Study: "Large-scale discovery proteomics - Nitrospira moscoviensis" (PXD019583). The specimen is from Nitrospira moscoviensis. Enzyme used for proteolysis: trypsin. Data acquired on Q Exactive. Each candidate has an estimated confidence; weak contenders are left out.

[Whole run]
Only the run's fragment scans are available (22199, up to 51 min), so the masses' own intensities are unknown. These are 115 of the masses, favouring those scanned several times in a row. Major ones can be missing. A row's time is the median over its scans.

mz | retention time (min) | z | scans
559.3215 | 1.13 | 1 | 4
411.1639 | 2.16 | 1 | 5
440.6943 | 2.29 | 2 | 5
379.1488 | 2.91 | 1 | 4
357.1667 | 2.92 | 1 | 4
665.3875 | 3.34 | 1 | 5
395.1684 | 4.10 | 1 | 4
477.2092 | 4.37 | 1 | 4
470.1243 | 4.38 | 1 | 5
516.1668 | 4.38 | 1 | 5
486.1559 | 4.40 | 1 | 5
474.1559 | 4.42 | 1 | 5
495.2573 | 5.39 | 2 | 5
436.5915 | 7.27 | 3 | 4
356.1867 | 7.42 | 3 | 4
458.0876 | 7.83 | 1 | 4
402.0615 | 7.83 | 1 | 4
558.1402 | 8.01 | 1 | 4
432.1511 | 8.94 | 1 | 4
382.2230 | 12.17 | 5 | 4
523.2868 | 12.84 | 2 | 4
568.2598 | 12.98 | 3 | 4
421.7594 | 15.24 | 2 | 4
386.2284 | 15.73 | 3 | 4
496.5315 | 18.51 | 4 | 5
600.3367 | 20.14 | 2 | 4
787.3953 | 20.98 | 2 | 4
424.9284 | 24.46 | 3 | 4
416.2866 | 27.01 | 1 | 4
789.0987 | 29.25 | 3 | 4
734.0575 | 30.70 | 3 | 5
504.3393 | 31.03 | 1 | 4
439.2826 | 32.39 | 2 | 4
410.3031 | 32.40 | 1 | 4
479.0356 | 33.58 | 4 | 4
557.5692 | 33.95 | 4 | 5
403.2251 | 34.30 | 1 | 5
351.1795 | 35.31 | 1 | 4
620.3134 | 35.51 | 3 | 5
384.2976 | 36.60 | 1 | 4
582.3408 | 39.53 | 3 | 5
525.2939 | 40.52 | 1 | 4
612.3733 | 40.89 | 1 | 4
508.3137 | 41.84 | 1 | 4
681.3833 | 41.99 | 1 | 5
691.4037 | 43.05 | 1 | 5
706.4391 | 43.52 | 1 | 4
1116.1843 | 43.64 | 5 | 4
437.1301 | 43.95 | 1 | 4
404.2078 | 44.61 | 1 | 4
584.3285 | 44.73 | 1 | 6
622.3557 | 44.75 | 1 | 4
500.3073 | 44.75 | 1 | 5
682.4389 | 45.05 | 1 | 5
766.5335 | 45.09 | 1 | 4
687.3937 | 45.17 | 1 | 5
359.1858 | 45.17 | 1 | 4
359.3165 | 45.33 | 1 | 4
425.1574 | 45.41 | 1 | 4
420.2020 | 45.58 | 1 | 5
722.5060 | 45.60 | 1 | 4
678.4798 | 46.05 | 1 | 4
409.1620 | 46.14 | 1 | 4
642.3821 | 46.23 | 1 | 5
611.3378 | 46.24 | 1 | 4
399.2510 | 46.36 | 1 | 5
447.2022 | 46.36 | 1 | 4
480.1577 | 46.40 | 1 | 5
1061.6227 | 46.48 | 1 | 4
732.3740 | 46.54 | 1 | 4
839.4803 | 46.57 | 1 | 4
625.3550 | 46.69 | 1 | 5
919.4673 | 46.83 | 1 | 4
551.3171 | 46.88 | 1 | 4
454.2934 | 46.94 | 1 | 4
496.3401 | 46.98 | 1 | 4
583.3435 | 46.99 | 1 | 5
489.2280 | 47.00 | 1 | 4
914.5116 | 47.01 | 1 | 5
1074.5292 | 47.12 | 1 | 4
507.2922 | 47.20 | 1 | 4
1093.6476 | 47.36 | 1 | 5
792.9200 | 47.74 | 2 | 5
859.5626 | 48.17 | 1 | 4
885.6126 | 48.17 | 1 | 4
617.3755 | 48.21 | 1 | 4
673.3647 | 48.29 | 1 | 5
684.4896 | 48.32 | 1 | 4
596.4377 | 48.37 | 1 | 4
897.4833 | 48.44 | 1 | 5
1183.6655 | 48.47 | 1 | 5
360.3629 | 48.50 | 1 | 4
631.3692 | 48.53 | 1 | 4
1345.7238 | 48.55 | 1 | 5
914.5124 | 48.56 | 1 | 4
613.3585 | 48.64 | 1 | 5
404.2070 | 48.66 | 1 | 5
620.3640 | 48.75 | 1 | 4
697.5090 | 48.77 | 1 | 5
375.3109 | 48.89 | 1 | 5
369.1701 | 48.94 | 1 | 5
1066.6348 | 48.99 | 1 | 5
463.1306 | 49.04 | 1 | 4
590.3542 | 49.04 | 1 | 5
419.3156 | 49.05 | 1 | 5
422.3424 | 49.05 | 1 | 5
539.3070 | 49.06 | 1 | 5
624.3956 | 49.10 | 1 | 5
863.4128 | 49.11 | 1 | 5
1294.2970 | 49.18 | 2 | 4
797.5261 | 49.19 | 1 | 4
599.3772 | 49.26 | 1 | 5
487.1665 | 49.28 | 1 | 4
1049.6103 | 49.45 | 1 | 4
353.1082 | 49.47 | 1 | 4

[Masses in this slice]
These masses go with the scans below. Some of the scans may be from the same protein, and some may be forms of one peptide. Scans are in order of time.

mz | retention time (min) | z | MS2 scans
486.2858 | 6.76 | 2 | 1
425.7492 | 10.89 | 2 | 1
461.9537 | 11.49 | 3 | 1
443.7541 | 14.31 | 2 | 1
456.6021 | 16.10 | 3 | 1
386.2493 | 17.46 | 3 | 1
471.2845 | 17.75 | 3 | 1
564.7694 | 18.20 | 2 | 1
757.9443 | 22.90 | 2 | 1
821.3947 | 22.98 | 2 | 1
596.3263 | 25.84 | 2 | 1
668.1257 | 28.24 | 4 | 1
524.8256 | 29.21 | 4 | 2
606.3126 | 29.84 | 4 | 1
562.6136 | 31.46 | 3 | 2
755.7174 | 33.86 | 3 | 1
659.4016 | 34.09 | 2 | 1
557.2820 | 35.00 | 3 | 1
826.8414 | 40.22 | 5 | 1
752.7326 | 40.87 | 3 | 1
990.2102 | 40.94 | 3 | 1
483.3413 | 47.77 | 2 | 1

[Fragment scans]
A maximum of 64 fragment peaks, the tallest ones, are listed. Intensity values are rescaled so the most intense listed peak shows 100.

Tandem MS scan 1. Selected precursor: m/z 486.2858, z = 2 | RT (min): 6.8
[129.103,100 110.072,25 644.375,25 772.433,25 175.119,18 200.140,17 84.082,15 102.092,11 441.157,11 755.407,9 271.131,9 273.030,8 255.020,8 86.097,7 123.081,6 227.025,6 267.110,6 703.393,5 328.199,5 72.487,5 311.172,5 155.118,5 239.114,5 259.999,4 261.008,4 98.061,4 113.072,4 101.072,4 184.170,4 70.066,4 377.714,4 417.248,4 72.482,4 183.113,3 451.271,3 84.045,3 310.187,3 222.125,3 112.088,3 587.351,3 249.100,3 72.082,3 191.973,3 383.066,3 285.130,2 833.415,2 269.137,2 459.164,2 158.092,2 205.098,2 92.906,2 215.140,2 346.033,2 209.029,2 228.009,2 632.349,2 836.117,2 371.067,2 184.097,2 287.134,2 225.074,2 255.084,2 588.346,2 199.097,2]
Annotated peaks: y6 at 644.375, y7 at 772.433, y1 at 175.119, b2 at 200.140, imm K-17 at 84.082, y7-17 at 755.407, imm L/I at 86.097, b3 at 328.199, b3-17 at 311.172, imm Q at 101.072, y7-18^2 at 377.714, y3 at 417.248, b2-17 at 183.113, imm E-18 at 84.045, b3-18 at 310.187, imm R-17 at 112.088, y5 at 587.351, y1-17 at 158.092, y2-17 at 287.134
Leading candidate: AKQGGILER
Probability correct: 99%
Competing matches: none found

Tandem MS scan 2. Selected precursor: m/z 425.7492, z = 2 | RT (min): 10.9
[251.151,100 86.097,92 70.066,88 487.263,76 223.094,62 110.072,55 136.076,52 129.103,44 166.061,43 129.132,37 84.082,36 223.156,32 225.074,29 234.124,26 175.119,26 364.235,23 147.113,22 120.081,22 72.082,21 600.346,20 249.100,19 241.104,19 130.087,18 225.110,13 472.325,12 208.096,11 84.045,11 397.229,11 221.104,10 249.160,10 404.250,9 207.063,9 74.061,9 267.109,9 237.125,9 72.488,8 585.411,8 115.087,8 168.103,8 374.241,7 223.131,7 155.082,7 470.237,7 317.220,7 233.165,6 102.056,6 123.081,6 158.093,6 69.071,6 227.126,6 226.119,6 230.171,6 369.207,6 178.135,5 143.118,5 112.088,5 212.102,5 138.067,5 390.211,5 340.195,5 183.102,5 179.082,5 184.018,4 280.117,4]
Annotated peaks: b2 at 251.151, imm L/I at 86.097, imm P at 70.066, y5 at 487.263, imm H at 110.072, a2 at 223.156, y1 at 175.119, b3 at 364.235, y6 at 600.346, int(PG) at 155.082, y5-17 at 470.237, y1-17 at 158.093, int(PGA) at 226.119, y7^2 at 369.207, imm R-17 at 112.088, y4 at 390.211
Leading candidate: IHLPGASR
Probability correct: 99%
Competing matches: none found

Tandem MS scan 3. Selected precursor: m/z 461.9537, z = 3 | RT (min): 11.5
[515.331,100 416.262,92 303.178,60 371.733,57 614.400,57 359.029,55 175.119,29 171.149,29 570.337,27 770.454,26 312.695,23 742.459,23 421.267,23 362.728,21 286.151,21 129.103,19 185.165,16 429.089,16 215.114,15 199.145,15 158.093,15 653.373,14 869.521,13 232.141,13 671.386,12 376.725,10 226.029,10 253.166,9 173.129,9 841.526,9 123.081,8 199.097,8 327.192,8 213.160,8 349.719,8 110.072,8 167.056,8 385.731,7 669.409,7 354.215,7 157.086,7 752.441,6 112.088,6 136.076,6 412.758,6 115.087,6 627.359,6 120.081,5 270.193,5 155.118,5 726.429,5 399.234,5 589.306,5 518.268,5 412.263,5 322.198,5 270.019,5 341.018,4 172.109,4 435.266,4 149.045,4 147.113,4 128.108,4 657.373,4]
Annotated peaks: y5 at 515.331, y4 at 416.262, y3 at 303.178, y6 at 614.400, y1 at 175.119, int(VV-28) at 171.149, b5 at 570.337, b7 at 770.454, a7 at 742.459, y3-17 at 286.151, int(VI-28) at 185.165, y2-17 at 215.114, int(VV) at 199.145, y1-17 at 158.093, b6-18 at 653.373, b8 at 869.521, y2 at 232.141, b6 at 671.386, b7-18^2 at 376.725, b2-17 at 253.166, a8 at 841.526, b6-18^2 at 327.192, int(VI) at 213.160, b7^2 at 385.731, b7-18 at 752.441, imm R-17 at 112.088, b2 at 270.193, y4-17 at 399.234, b8^2 at 435.266
Leading candidate: IRKGDTVVVIAGR
Probability correct: 99%
Competing matches: none found

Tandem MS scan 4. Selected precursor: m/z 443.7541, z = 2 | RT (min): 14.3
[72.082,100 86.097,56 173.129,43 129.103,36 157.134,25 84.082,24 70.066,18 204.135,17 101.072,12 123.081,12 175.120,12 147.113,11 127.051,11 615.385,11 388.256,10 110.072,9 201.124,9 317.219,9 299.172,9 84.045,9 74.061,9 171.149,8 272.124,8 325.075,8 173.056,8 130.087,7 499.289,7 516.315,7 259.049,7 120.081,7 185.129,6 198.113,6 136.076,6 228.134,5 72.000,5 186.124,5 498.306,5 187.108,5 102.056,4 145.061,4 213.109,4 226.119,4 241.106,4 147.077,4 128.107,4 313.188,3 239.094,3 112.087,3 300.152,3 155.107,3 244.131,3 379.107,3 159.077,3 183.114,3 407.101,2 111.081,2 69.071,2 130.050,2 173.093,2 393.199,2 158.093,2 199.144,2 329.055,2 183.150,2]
Annotated peaks: imm V at 72.082, imm L/I at 86.097, y1-18 at 129.103, int(AL-28) at 157.134, imm K-17 at 84.082, y2 at 204.135, imm Q at 101.072, y1 at 147.113, y6 at 615.385, y4 at 388.256, y3 at 317.219, int(VQA) at 299.172, imm Q-17 at 84.045, int(VV-28) at 171.149, b3 at 272.124, b2 at 173.056, y1-17 at 130.087, y5-17 at 499.289, y5 at 516.315, int(AL) at 185.129, int(VQ) at 228.134, y2-18 at 186.124, y2-17 at 187.108, a2 at 145.061, int(QAL) at 313.188, a3 at 244.131, int(VV) at 199.144
Leading candidate: GDVVQALGK
Probability correct: 99%
Competing matches: none found

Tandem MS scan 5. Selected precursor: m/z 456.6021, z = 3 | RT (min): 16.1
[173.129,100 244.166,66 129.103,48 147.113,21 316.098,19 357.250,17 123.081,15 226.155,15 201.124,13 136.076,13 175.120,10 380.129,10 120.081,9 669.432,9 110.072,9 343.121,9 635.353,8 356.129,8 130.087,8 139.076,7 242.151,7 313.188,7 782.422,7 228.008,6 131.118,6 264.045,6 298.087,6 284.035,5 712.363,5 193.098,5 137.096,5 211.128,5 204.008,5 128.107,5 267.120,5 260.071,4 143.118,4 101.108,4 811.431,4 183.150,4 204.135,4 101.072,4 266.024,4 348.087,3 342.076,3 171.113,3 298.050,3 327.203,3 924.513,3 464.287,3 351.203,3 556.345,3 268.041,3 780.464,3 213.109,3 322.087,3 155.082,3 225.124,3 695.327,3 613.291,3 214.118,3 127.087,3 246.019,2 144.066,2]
Annotated peaks: a2 at 173.129, y2 at 244.166, y1-18 at 129.103, y1 at 147.113, y3 at 357.250, y2-18 at 226.155, b2 at 201.124, y6 at 669.432, y1-17 at 130.087, int(NVV) at 313.188, imm K at 101.108, int(PTK) at 327.203
Leading candidate: SLDGPTKNVVIPK
Probability correct: 90%
Competing matches: none found

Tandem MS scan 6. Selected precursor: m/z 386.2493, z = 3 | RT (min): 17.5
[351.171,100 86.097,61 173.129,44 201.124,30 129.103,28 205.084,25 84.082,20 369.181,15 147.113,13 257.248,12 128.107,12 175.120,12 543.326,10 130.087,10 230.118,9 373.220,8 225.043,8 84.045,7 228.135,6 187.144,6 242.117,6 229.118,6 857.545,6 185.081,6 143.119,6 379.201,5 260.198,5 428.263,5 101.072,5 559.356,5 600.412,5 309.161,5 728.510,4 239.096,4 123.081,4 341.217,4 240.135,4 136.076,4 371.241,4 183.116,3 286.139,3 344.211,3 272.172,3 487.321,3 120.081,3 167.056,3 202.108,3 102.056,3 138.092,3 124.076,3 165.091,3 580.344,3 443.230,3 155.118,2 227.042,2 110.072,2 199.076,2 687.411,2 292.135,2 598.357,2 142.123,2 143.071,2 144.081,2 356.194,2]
Annotated peaks: imm L/I at 86.097, a2 at 173.129, b2 at 201.124, y1-18 at 129.103, imm K-17 at 84.082, y1 at 147.113, y1-17 at 130.087, imm E-18 at 84.045, y3^2 at 187.144, y7 at 857.545, y2 at 260.198, y5 at 600.412, y6 at 728.510, int(LNI) at 341.217, b2-18 at 183.116, y4 at 487.321, imm E at 102.056
Leading candidate: VTVEKLNIIK
Probability correct: 99%
Competing matches: none found

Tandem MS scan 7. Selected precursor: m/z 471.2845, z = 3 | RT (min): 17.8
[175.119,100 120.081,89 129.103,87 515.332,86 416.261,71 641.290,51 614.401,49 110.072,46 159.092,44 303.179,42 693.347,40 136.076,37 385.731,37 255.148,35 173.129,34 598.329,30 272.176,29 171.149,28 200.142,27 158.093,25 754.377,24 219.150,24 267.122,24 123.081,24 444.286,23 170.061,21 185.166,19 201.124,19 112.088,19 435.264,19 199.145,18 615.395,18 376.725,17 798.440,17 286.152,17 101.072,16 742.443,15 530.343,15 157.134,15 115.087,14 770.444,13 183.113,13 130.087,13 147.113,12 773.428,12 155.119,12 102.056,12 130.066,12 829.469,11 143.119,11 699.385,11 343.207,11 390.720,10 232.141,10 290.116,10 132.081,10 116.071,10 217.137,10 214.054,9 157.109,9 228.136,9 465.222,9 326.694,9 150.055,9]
Annotated peaks: y1 at 175.119, y5 at 515.332, y4 at 416.261, y6 at 614.401, y3 at 303.179, b5 at 598.329, y1-17 at 158.093, imm R-17 at 112.088, y3-17 at 286.152, b6 at 699.385, b7-18^2 at 390.720, y2 at 232.141, y1-18 at 157.109
Leading candidate: IRK[Formyl]GDTVVVIAGR
Probability correct: 45%
Competing matches: [Formyl]-IRKGDTVVVIAGR (40%)

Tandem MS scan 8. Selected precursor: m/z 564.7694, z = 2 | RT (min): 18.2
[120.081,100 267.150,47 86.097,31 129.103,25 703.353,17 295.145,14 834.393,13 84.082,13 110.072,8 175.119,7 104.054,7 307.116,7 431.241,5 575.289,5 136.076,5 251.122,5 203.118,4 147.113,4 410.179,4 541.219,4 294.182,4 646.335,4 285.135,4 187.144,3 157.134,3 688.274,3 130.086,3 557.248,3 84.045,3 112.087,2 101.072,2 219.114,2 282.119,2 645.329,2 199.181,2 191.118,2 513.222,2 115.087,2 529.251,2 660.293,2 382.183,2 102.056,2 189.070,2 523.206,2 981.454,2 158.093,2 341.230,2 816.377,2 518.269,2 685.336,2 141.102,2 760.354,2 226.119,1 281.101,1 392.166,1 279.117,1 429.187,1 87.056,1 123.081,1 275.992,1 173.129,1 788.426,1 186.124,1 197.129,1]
Annotated peaks: imm F at 120.081, a2 at 267.150, y1-18 at 129.103, y7 at 703.353, b2 at 295.145, y8 at 834.393, imm K-17 at 84.082, imm H at 110.072, imm M at 104.054, y3 at 431.241, y5 at 575.289, int(FM-28) at 251.122, y1 at 147.113, y2 at 294.182, y6 at 646.335, int(HF) at 285.135, y1-17 at 130.086, int(GSH) at 282.119, int(MG) at 189.070, y9 at 981.454, y8-18 at 816.377, y4 at 518.269, y7-18 at 685.336, int(FM) at 279.117, int(GSHF) at 429.187
Leading candidate: FFMGAGSHFK
Probability correct: 99%
Competing matches: none found

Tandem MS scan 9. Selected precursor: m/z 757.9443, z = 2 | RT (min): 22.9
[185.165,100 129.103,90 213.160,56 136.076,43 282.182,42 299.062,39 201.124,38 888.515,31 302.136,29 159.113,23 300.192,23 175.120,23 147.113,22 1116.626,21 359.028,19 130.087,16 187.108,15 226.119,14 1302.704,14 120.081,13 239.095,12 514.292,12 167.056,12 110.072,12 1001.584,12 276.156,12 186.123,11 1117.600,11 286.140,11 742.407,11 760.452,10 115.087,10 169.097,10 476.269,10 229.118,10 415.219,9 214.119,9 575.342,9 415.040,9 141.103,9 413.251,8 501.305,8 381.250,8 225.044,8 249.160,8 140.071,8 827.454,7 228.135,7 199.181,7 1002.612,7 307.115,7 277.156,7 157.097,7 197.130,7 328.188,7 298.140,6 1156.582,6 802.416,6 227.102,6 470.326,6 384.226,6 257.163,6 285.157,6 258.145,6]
Annotated peaks: a2 at 185.165, y1-18 at 129.103, b2 at 213.160, b3-18 at 282.182, y9 at 888.515, int(SVD) at 302.136, b3 at 300.192, y1 at 147.113, y11 at 1116.626, y1-17 at 130.087, b5 at 514.292, y10 at 1001.584, y2 at 276.156, int(DLG) at 286.140, y7 at 760.452, y4 at 476.269, int(LSVD) at 415.219, y5 at 575.342, y10^2 at 501.305, b4-18 at 381.250, int(VDL) at 328.188, int(AGK) at 257.163, y2-18 at 258.145
Leading candidate: VLSVDLGAGKVTVEK
Probability correct: 99%
Competing matches: none found

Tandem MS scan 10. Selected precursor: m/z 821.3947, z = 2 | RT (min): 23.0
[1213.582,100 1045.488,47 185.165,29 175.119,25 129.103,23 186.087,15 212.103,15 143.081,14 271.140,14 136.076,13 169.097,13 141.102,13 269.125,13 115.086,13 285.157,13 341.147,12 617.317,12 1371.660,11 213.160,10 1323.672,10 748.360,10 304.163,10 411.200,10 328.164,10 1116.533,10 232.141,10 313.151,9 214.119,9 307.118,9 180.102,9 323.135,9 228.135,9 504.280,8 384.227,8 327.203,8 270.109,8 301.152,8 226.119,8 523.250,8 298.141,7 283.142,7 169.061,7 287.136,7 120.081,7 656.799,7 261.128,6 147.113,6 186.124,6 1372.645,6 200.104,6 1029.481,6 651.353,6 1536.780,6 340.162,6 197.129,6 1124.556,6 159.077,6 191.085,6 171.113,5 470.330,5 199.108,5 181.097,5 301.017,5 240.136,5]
Annotated peaks: y11 at 1213.582, y9 at 1045.488, y1 at 175.119, b2 at 143.081, b3 at 271.140, int(QGT-18) at 269.125, a2 at 115.086, y5 at 617.317, y13 at 1371.660, y6 at 748.360, b5-18 at 411.200, b4 at 328.164, y10 at 1116.533, y2 at 232.141, y9^2 at 523.250, int(PAE) at 298.141, int(QGT) at 287.136, int(APA) at 240.136
Leading candidate: AAQGTPAPAEMAQWGR
Probability correct: 99%
Competing matches: none found

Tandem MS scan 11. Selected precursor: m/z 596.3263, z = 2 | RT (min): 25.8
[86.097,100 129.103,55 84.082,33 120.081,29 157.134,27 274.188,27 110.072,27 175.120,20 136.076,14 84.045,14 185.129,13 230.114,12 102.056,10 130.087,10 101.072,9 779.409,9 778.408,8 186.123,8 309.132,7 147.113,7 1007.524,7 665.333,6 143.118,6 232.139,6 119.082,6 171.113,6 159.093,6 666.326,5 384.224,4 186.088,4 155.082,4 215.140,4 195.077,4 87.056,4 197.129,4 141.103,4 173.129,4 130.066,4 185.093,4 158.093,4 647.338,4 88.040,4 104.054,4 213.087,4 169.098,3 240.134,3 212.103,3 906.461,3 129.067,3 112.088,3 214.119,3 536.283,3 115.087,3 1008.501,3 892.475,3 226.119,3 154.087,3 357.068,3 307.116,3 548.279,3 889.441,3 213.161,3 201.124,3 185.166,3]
Annotated peaks: imm L/I at 86.097, imm F at 120.081, a2 at 157.134, y2 at 274.188, y1 at 175.120, imm E-18 at 84.045, b2 at 185.129, int(TQ) at 230.114, imm E at 102.056, imm Q at 101.072, y6 at 778.408, y8 at 1007.524, y5 at 665.333, int(IT) at 215.140, int(IT-18) at 197.129, y1-17 at 158.093, imm D at 88.040, int(TQ-18) at 212.103, y7 at 906.461, imm R-17 at 112.088, y4 at 536.283, y7-17 at 889.441
Leading candidate: AITQLEFDVR
Probability correct: 99%
Competing matches: none found

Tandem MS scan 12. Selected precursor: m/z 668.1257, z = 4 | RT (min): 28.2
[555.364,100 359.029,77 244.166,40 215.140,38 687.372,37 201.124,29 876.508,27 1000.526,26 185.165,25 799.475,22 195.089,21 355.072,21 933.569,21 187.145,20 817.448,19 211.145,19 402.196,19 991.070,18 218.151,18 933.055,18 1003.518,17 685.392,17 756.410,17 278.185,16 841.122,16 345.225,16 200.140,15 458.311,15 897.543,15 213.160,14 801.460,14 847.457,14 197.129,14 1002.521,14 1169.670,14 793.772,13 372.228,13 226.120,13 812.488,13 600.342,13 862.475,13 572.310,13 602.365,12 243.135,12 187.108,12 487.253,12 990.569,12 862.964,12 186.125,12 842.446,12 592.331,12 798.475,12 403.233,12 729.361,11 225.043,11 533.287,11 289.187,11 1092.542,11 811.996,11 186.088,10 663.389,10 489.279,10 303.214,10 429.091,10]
Annotated peaks: y5 at 555.364, y16^2 at 876.508, b18^2 at 1000.526, b2 at 195.089, b7^2 at 402.196, y18^2 isotope at 991.070, y17^2 at 933.055, y5^2 at 278.185, y3 at 345.225, y4 at 458.311, y11 at 1169.670, int(PGA) at 226.120, b16^2 at 862.475, y18^2 at 990.569, b5-18 at 533.287, y15^2 at 811.996
Leading candidate: HGVKEHDIEVVRVPGAFEIPLVAR at M+2
Probability correct: 90%
Competing matches: none found

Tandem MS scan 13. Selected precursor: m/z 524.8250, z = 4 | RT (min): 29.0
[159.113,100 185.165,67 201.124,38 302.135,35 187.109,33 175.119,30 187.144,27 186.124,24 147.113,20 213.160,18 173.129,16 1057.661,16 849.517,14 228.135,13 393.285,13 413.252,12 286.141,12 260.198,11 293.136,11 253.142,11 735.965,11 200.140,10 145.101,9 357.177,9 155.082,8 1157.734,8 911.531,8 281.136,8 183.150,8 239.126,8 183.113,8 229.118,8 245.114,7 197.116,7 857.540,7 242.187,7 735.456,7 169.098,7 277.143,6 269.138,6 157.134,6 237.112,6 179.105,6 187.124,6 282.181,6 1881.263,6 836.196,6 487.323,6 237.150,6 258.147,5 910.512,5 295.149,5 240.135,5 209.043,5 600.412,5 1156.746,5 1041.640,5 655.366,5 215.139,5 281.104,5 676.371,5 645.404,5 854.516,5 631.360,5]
Compared with scan 9, the neutral mass is about 581.40 Da heavier. Recurring here: that scan's b2 and y1. Moved by the same mass: scan 9's y2 to 857.540 (y7 here), y4 to 1057.661 (y9 here).
Annotated peaks: a2 at 185.165, int(SVD) at 302.135, y3^2 at 187.144, y1 at 147.113, b2 at 213.160, y9 at 1057.661, y16^2 at 849.517, int(DLG) at 286.141, y2 at 260.198, int(DLGA) at 357.177, y7 at 857.540, y2-18 at 242.187, y14^2 at 735.456, b3-18 at 282.181, y4 at 487.323, y5 at 600.412, b14-17^2 at 676.371
Leading candidate: VLSVDLGAGKVTVEKLNIIK
Probability correct: 99%
Competing matches: none found

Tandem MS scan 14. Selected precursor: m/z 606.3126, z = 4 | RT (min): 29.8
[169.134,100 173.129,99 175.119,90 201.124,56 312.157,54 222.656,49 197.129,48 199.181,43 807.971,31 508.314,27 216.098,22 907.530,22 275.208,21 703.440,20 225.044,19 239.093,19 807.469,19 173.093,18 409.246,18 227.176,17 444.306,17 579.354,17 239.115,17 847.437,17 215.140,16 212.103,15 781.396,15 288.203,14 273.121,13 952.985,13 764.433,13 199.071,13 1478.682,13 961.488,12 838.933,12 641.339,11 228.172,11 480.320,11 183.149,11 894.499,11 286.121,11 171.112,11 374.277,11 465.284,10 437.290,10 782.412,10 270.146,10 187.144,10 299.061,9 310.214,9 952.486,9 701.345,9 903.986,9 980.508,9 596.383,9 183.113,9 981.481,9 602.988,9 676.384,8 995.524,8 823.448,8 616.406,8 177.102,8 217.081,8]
Annotated peaks: y1 at 175.119, int(PVD) at 312.157, y3^2 at 222.656, b2 at 173.093, y3 at 444.306, y14^2 at 847.437, y16-17^2 at 952.985, y16^2 at 961.488, y14-17^2 at 838.933, y16^3 at 641.339, b3-18 at 286.121, y16-18^2 at 952.486, y15^2 at 903.986, y15^3 at 602.988
Leading candidate: ATMPVDISFDQADRLTTDIRR at M+1
Probability correct: 85%
Competing matches: none found

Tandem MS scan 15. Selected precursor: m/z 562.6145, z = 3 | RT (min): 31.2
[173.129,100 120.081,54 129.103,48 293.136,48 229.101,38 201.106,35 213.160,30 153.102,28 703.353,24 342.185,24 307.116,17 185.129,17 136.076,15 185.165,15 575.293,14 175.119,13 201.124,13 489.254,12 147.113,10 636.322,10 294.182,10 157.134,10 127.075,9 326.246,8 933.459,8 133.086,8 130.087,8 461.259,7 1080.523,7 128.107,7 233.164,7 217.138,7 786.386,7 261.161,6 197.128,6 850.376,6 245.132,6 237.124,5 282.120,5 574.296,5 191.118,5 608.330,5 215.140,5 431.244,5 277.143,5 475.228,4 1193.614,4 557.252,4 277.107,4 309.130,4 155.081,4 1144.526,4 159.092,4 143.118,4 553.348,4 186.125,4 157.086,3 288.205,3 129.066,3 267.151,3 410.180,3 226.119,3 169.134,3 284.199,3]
Compared with scan 8, this peptide measures about 557.30 Da heavier. Shared peaks include that scan's y1, y2, y3, y5 and y7.
Annotated peaks: a2 at 173.129, imm F at 120.081, y1-18 at 129.103, y7 at 703.353, int(IPM) at 342.185, y5 at 575.293, b2 at 201.124, int(PMLF) at 489.254, y1 at 147.113, int(PMLFF) at 636.322, y2 at 294.182, y9-64 at 933.459, y1-17 at 130.087, y10-64 at 1080.523, y8-64 at 786.386, int(GSH) at 282.120, y3 at 431.244, y11-64 at 1193.614, y10 at 1144.526
Leading candidate: SIPMLFFM[Oxidation]GAGSHFK
Probability correct: 95%
Competing matches: none found

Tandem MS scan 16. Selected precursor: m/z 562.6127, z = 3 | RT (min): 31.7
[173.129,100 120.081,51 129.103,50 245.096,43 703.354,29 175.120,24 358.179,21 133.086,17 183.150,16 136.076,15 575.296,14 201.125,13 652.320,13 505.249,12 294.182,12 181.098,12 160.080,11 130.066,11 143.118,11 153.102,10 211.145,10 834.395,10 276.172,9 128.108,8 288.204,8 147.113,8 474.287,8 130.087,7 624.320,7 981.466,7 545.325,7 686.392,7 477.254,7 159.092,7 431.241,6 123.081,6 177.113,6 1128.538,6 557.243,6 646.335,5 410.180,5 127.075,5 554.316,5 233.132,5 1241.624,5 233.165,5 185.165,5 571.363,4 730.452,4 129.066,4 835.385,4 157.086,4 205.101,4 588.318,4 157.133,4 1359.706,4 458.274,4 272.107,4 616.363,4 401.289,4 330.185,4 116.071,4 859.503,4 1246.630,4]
Same precursor as scan 15. A modification may sit on another residue here, which would move the fragments between the two sites. Recurring here: that scan's b2, y1, y2, y3, y5 and y7.
Annotated peaks: a2 at 173.129, imm F at 120.081, y1-18 at 129.103, y7 at 703.354, int(IPM[Oxidation]) at 358.179, y5 at 575.296, b2 at 201.125, int(PM[Oxidation]LFF) at 652.320, int(PM[Oxidation]LF) at 505.249, y2 at 294.182, y8 at 834.395, y2-18 at 276.172, y1 at 147.113, y1-17 at 130.087, y9 at 981.466, y3 at 431.241, y10 at 1128.538, y6 at 646.335, y11 at 1241.624
Leading candidate: SIPM[Oxidation]LFFMGAGSHFK
Probability correct: 99%
Competing matches: none found

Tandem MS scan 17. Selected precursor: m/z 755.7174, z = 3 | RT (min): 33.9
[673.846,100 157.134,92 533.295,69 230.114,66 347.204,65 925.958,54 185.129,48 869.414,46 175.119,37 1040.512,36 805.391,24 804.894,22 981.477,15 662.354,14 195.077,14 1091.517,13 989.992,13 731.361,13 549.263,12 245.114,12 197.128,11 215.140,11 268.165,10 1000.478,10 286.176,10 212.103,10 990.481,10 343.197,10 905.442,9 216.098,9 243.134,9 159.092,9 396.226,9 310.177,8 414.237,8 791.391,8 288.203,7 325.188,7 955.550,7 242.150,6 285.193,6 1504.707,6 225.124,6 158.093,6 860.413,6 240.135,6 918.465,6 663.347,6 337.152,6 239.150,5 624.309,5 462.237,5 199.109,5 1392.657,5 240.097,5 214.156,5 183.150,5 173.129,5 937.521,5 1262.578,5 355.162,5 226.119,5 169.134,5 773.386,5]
Annotated peaks: y11^2 at 673.846, a2 at 157.134, int(TQ) at 230.114, y3 at 347.204, y15^2 at 925.958, b2 at 185.129, y14^2 at 869.414, y1 at 175.119, y17^2 at 1040.512, y13^2 isotope at 805.391, y13^2 at 804.894, y16-17^2 at 981.477, y6 at 662.354, y9 at 1091.517, y16^2 at 989.992, y12^2 at 731.361, y5 at 549.263, int(IT-18) at 197.128, int(IT) at 215.140, b3-18 at 268.165, b3 at 286.176, int(TQ-18) at 212.103, int(ITQ) at 343.197, y8 at 905.442, int(LE) at 243.134, imm W at 159.092, b4-18 at 396.226, b4 at 414.237, y7 at 791.391, int(ITQ-18) at 325.188, int(QL) at 242.150, int(LE-18) at 225.124, y1-17 at 158.093, y14-18^2 at 860.413, b8 at 918.465, y10^2 at 624.309, y4 at 462.237, int(QL-28) at 214.156, y7-18 at 773.386
Leading candidate: AITQLEFDVRWNELSDATR at M+1
Probability correct: 99%
Competing matches: none found

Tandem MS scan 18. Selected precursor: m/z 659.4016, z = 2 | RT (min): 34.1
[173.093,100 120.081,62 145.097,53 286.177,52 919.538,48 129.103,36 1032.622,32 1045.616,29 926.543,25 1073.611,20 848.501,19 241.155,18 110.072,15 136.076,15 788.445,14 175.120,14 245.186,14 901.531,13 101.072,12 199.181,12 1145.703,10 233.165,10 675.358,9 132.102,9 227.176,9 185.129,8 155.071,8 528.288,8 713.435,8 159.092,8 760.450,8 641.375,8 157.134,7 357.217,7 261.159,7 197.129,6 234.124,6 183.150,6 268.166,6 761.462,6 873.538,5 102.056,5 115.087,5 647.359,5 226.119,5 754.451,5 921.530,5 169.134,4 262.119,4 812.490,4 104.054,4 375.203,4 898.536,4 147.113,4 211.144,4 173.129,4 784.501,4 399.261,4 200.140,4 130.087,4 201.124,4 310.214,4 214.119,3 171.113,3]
Annotated peaks: b2 at 173.093, imm F at 120.081, a2 at 145.097, b3 at 286.177, y8 at 919.538, y9 at 1032.622, a10 at 1045.616, b9 at 926.543, b10 at 1073.611, y7 at 848.501, y2 at 245.186, y8-18 at 901.531, y10 at 1145.703, int(FL-28) at 233.165, y1 at 132.102, y2-18 at 227.176, int(AL) at 185.129, b7 at 713.435, int(AL-28) at 157.134, b7^2 at 357.217, int(FL) at 261.159, int(NF-28) at 234.124, b3-18 at 268.166, y6 at 761.462, int(NF) at 262.119, int(NFL) at 375.203, b4 at 399.261, int(VN) at 214.119
Leading candidate: TALLASRVNFLL
Probability correct: 99%
Competing matches: none found

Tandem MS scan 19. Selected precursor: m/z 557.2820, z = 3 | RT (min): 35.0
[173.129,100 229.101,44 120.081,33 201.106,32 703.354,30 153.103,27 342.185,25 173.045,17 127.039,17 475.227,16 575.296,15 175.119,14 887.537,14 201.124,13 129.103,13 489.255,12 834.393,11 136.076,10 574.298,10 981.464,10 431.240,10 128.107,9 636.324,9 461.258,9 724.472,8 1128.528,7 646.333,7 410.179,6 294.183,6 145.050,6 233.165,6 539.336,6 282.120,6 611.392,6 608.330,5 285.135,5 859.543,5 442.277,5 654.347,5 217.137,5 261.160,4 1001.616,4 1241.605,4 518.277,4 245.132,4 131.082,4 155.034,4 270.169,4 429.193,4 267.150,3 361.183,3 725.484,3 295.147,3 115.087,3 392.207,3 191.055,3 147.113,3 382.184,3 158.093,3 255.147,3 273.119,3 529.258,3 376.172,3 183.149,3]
Against scan 16, this peptide measures about 15.99 Da lighter. The peaks in common include scan 16's y3, y5, y6, y7, y8, y9, y10 and y11.
Annotated peaks: a2 at 173.129, imm F at 120.081, y7 at 703.354, int(IPM) at 342.185, y5 at 575.296, b2 at 201.124, y1-18 at 129.103, int(PMLF) at 489.255, y8 at 834.393, y9 at 981.464, y3 at 431.240, int(PMLFF) at 636.324, y10 at 1128.528, y6 at 646.333, y2 at 294.183, int(GSH) at 282.120, y11 at 1241.605, y4 at 518.277, y1 at 147.113, int(GAGS) at 273.119
Leading candidate: SIPMLFFMGAGSHFK
Probability correct: 99%
Competing matches: none found

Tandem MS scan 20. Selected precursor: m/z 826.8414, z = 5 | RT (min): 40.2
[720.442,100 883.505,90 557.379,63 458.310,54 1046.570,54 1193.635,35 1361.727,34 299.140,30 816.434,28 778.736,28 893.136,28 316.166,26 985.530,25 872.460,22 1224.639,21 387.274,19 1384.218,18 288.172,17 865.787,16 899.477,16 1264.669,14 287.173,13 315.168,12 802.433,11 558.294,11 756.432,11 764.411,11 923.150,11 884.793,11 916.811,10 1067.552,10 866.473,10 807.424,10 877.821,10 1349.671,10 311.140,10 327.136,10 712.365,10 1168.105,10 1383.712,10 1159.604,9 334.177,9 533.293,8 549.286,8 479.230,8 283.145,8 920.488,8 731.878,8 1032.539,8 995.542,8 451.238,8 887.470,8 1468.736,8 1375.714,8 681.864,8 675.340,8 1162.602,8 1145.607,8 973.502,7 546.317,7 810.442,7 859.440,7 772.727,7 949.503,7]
Annotated peaks: y6 at 720.442, y7 at 883.505, y5 at 557.379, y4 at 458.310, y8 at 1046.570, y9 at 1193.635, y11 at 1361.727, int(YY-28) at 299.140, b25^3 at 816.434, b24^3 at 778.736, int(PAF) at 316.166, b11 at 985.530, b10 at 872.460, y3 at 387.274, b28^2 isotope at 1384.218, y10 at 1264.669, a4 at 287.173, b4 at 315.168, b6 at 558.294, b22^2 at 1067.552, y7-17 at 866.473, int(FY) at 311.140, int(YY) at 327.136, b28^2 at 1383.712, int(YVA) at 334.177, int(PAFY) at 479.230, int(FY-28) at 283.145, parent^4 at 1032.539
Leading candidate: SAGVKDSGGILPGHGGMLDRLDSLLFTAPAFYYYVALVR at M+3
Probability correct: 90%
Competing matches: none found

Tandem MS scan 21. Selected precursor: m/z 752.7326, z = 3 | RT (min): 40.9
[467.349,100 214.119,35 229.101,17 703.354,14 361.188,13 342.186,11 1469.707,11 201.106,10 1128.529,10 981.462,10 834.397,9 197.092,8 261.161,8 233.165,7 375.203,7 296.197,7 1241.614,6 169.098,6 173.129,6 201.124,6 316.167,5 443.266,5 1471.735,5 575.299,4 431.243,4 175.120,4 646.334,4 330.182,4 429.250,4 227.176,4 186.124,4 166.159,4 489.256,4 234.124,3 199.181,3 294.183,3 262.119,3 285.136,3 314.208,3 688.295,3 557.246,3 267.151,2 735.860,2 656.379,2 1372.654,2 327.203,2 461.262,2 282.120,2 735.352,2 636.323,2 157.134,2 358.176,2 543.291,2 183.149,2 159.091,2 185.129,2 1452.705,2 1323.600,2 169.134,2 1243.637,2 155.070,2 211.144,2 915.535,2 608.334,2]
Against scan 19, the neutral mass is about 586.35 Da heavier. Recurring here: that scan's y3, y5, y6, y7, y8, y9, y10 and y11.
Annotated peaks: b2 at 214.119, y7 at 703.354, b3 at 361.188, int(IPM) at 342.186, y13 at 1469.707, y10 at 1128.529, y9 at 981.462, y8 at 834.397, b2-17 at 197.092, int(NFL) at 375.203, int(LLS-18) at 296.197, y11 at 1241.614, y5 at 575.299, y3 at 431.243, y6 at 646.334, a2 at 186.124, int(PMLF) at 489.256, y2 at 294.183, int(LLS) at 314.208, y13^2 isotope at 735.860, b6-18 at 656.379, y12 at 1372.654, int(GSH) at 282.120, y13^2 at 735.352, int(PMLFF) at 636.323
Leading candidate: VNFLLSIPMLFFMGAGSHFK
Probability correct: 99%
Competing matches: none found

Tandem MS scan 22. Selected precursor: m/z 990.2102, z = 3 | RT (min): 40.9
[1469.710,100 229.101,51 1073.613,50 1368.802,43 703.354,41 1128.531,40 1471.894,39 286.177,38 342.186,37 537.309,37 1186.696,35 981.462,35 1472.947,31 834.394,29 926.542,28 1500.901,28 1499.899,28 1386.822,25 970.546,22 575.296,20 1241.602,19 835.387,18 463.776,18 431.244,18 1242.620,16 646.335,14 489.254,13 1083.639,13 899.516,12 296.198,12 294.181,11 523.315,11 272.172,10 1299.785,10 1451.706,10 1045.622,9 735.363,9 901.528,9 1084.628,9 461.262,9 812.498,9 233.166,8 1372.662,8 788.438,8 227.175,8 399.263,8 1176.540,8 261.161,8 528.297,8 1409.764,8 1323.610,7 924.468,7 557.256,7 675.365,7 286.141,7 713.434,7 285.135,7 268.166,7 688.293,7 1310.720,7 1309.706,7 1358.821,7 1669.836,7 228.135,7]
Against scan 21, the neutral mass is about 712.43 Da heavier. Recurring here: that scan's y7, y8, y9, y10, y11, y12, y13 and y13^2. Moved by the same mass: that scan's b2 to 926.542 (b9 here), b3 to 1073.613 (b10 here).
Annotated peaks: y13 at 1469.710, int(PM) at 229.101, b10 at 1073.613, b13-18 at 1368.802, y7 at 703.354, y10 at 1128.531, a14 at 1471.894, b3 at 286.177, int(IPM) at 342.186, b10^2 at 537.309, b11 at 1186.696, y9 at 981.462, y8 at 834.394, b9 at 926.542, b14 isotope at 1500.901, b14 at 1499.899, b13 at 1386.822, y5 at 575.296, y11 at 1241.602, b9^2 at 463.776, y3 at 431.244, y6 at 646.335, int(PMLF) at 489.254, y2 at 294.181, b12 at 1299.785, y13-18 at 1451.706, a10 at 1045.622, y13^2 at 735.363, b8 at 812.498, int(FL-28) at 233.166, y12 at 1372.662, int(LL) at 227.175, b4 at 399.263, int(FL) at 261.161, b7 at 713.434, int(HF) at 285.135, b3-18 at 268.166, a13 at 1358.821, y15 at 1669.836
Leading candidate: TALLASRVNFLLSIPMLFFMGAGSHFK
Probability correct: 99%
Competing matches: none found

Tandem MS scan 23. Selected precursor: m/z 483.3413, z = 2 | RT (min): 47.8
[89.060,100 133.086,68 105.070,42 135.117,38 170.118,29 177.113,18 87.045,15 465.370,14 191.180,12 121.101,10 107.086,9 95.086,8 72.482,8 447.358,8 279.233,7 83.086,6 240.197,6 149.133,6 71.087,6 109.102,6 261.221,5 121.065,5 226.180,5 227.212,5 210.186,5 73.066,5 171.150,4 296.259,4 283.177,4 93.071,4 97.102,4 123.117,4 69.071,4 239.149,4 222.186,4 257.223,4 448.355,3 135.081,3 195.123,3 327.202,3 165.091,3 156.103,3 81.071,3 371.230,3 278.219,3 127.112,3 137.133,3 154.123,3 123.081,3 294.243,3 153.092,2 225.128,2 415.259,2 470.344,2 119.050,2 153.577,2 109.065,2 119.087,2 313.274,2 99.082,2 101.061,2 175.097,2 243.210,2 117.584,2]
Annotated peaks: none
Leading candidate: no peptide assigned

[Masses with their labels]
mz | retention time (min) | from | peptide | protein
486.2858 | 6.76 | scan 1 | AKQGGILER | rplX
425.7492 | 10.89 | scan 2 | IHLPGASR | ruvA
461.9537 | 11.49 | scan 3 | IRKGDTVVVIAGR | rplX
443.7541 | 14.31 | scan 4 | GDVVQALGK | rplX
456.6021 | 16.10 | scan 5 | SLDGPTKNVVIPK | Urate oxidase N-terminal domain-containing protein (A0A0K2GHX6)
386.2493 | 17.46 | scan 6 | VTVEKLNIIK | rplX
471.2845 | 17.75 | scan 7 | IRK[Formyl]GDTVVVIAGR (site uncertain) | rplX
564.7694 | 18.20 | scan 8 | FFMGAGSHFK | Urate oxidase N-terminal domain-containing protein (A0A0K2GHX6)
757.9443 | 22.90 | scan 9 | VLSVDLGAGKVTVEK | rplX
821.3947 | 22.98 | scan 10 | AAQGTPAPAEMAQWGR | Urate oxidase N-terminal domain-containing protein (A0A0K2GHX6)
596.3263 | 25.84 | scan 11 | AITQLEFDVR | peptidylprolyl isomerase (A0A0K2GJH1)
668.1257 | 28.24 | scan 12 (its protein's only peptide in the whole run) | HGVKEHDIEVVRVPGAFEIPLVAR at M+2 | ribE (rests on one peptide)
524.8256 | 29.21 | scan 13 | VLSVDLGAGKVTVEKLNIIK | rplX
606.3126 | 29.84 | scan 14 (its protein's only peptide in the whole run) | ATMPVDISFDQADRLTTDIRR at M+1 | Putative Heavy metal efflux pump, CzcA family, Acriflavine resistance protein B (A0A0K2GCY9) (rests on one peptide)
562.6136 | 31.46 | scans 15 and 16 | SIPM[Oxidation]LFFMGAGSHFK | Urate oxidase N-terminal domain-containing protein (A0A0K2GHX6)
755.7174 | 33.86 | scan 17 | AITQLEFDVRWNELSDATR at M+1 | peptidylprolyl isomerase (A0A0K2GJH1)
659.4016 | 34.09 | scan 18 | TALLASRVNFLL | Urate oxidase N-terminal domain-containing protein (A0A0K2GHX6)
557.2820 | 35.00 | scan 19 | SIPMLFFMGAGSHFK | Urate oxidase N-terminal domain-containing protein (A0A0K2GHX6)
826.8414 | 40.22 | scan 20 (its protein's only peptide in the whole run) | SAGVKDSGGILPGHGGMLDRLDSLLFTAPAFYYYVALVR at M+3 | cdsA (rests on one peptide)
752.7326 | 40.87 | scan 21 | VNFLLSIPMLFFMGAGSHFK | Urate oxidase N-terminal domain-containing protein (A0A0K2GHX6)
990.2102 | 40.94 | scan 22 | TALLASRVNFLLSIPMLFFMGAGSHFK | Urate oxidase N-terminal domain-containing protein (A0A0K2GHX6)
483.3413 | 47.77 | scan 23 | unlabelled | -

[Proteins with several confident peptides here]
- Scans 1, 3, 4, 6, 7, 9 and 13: 6 peptides of Large ribosomal subunit protein uL24 (rplX, A0A0K2G9M7). These scans cover residues 2-10, 13-25, 33-52 and 61-69 of its 113 residues.
- Scans 5, 8, 10, 15, 16, 18, 19, 21 and 22: 7 peptides of Urate oxidase N-terminal domain-containing protein (NITMOv2_4065, A0A0K2GHX6). These scans cover residues 71-83 and 153-195 of its 195 residues.
- Scans 11 and 17: 2 peptides of peptidylprolyl isomerase (NITMOv2_4628, A0A0K2GJH1). These scans cover residues 43-61 of its 292 residues.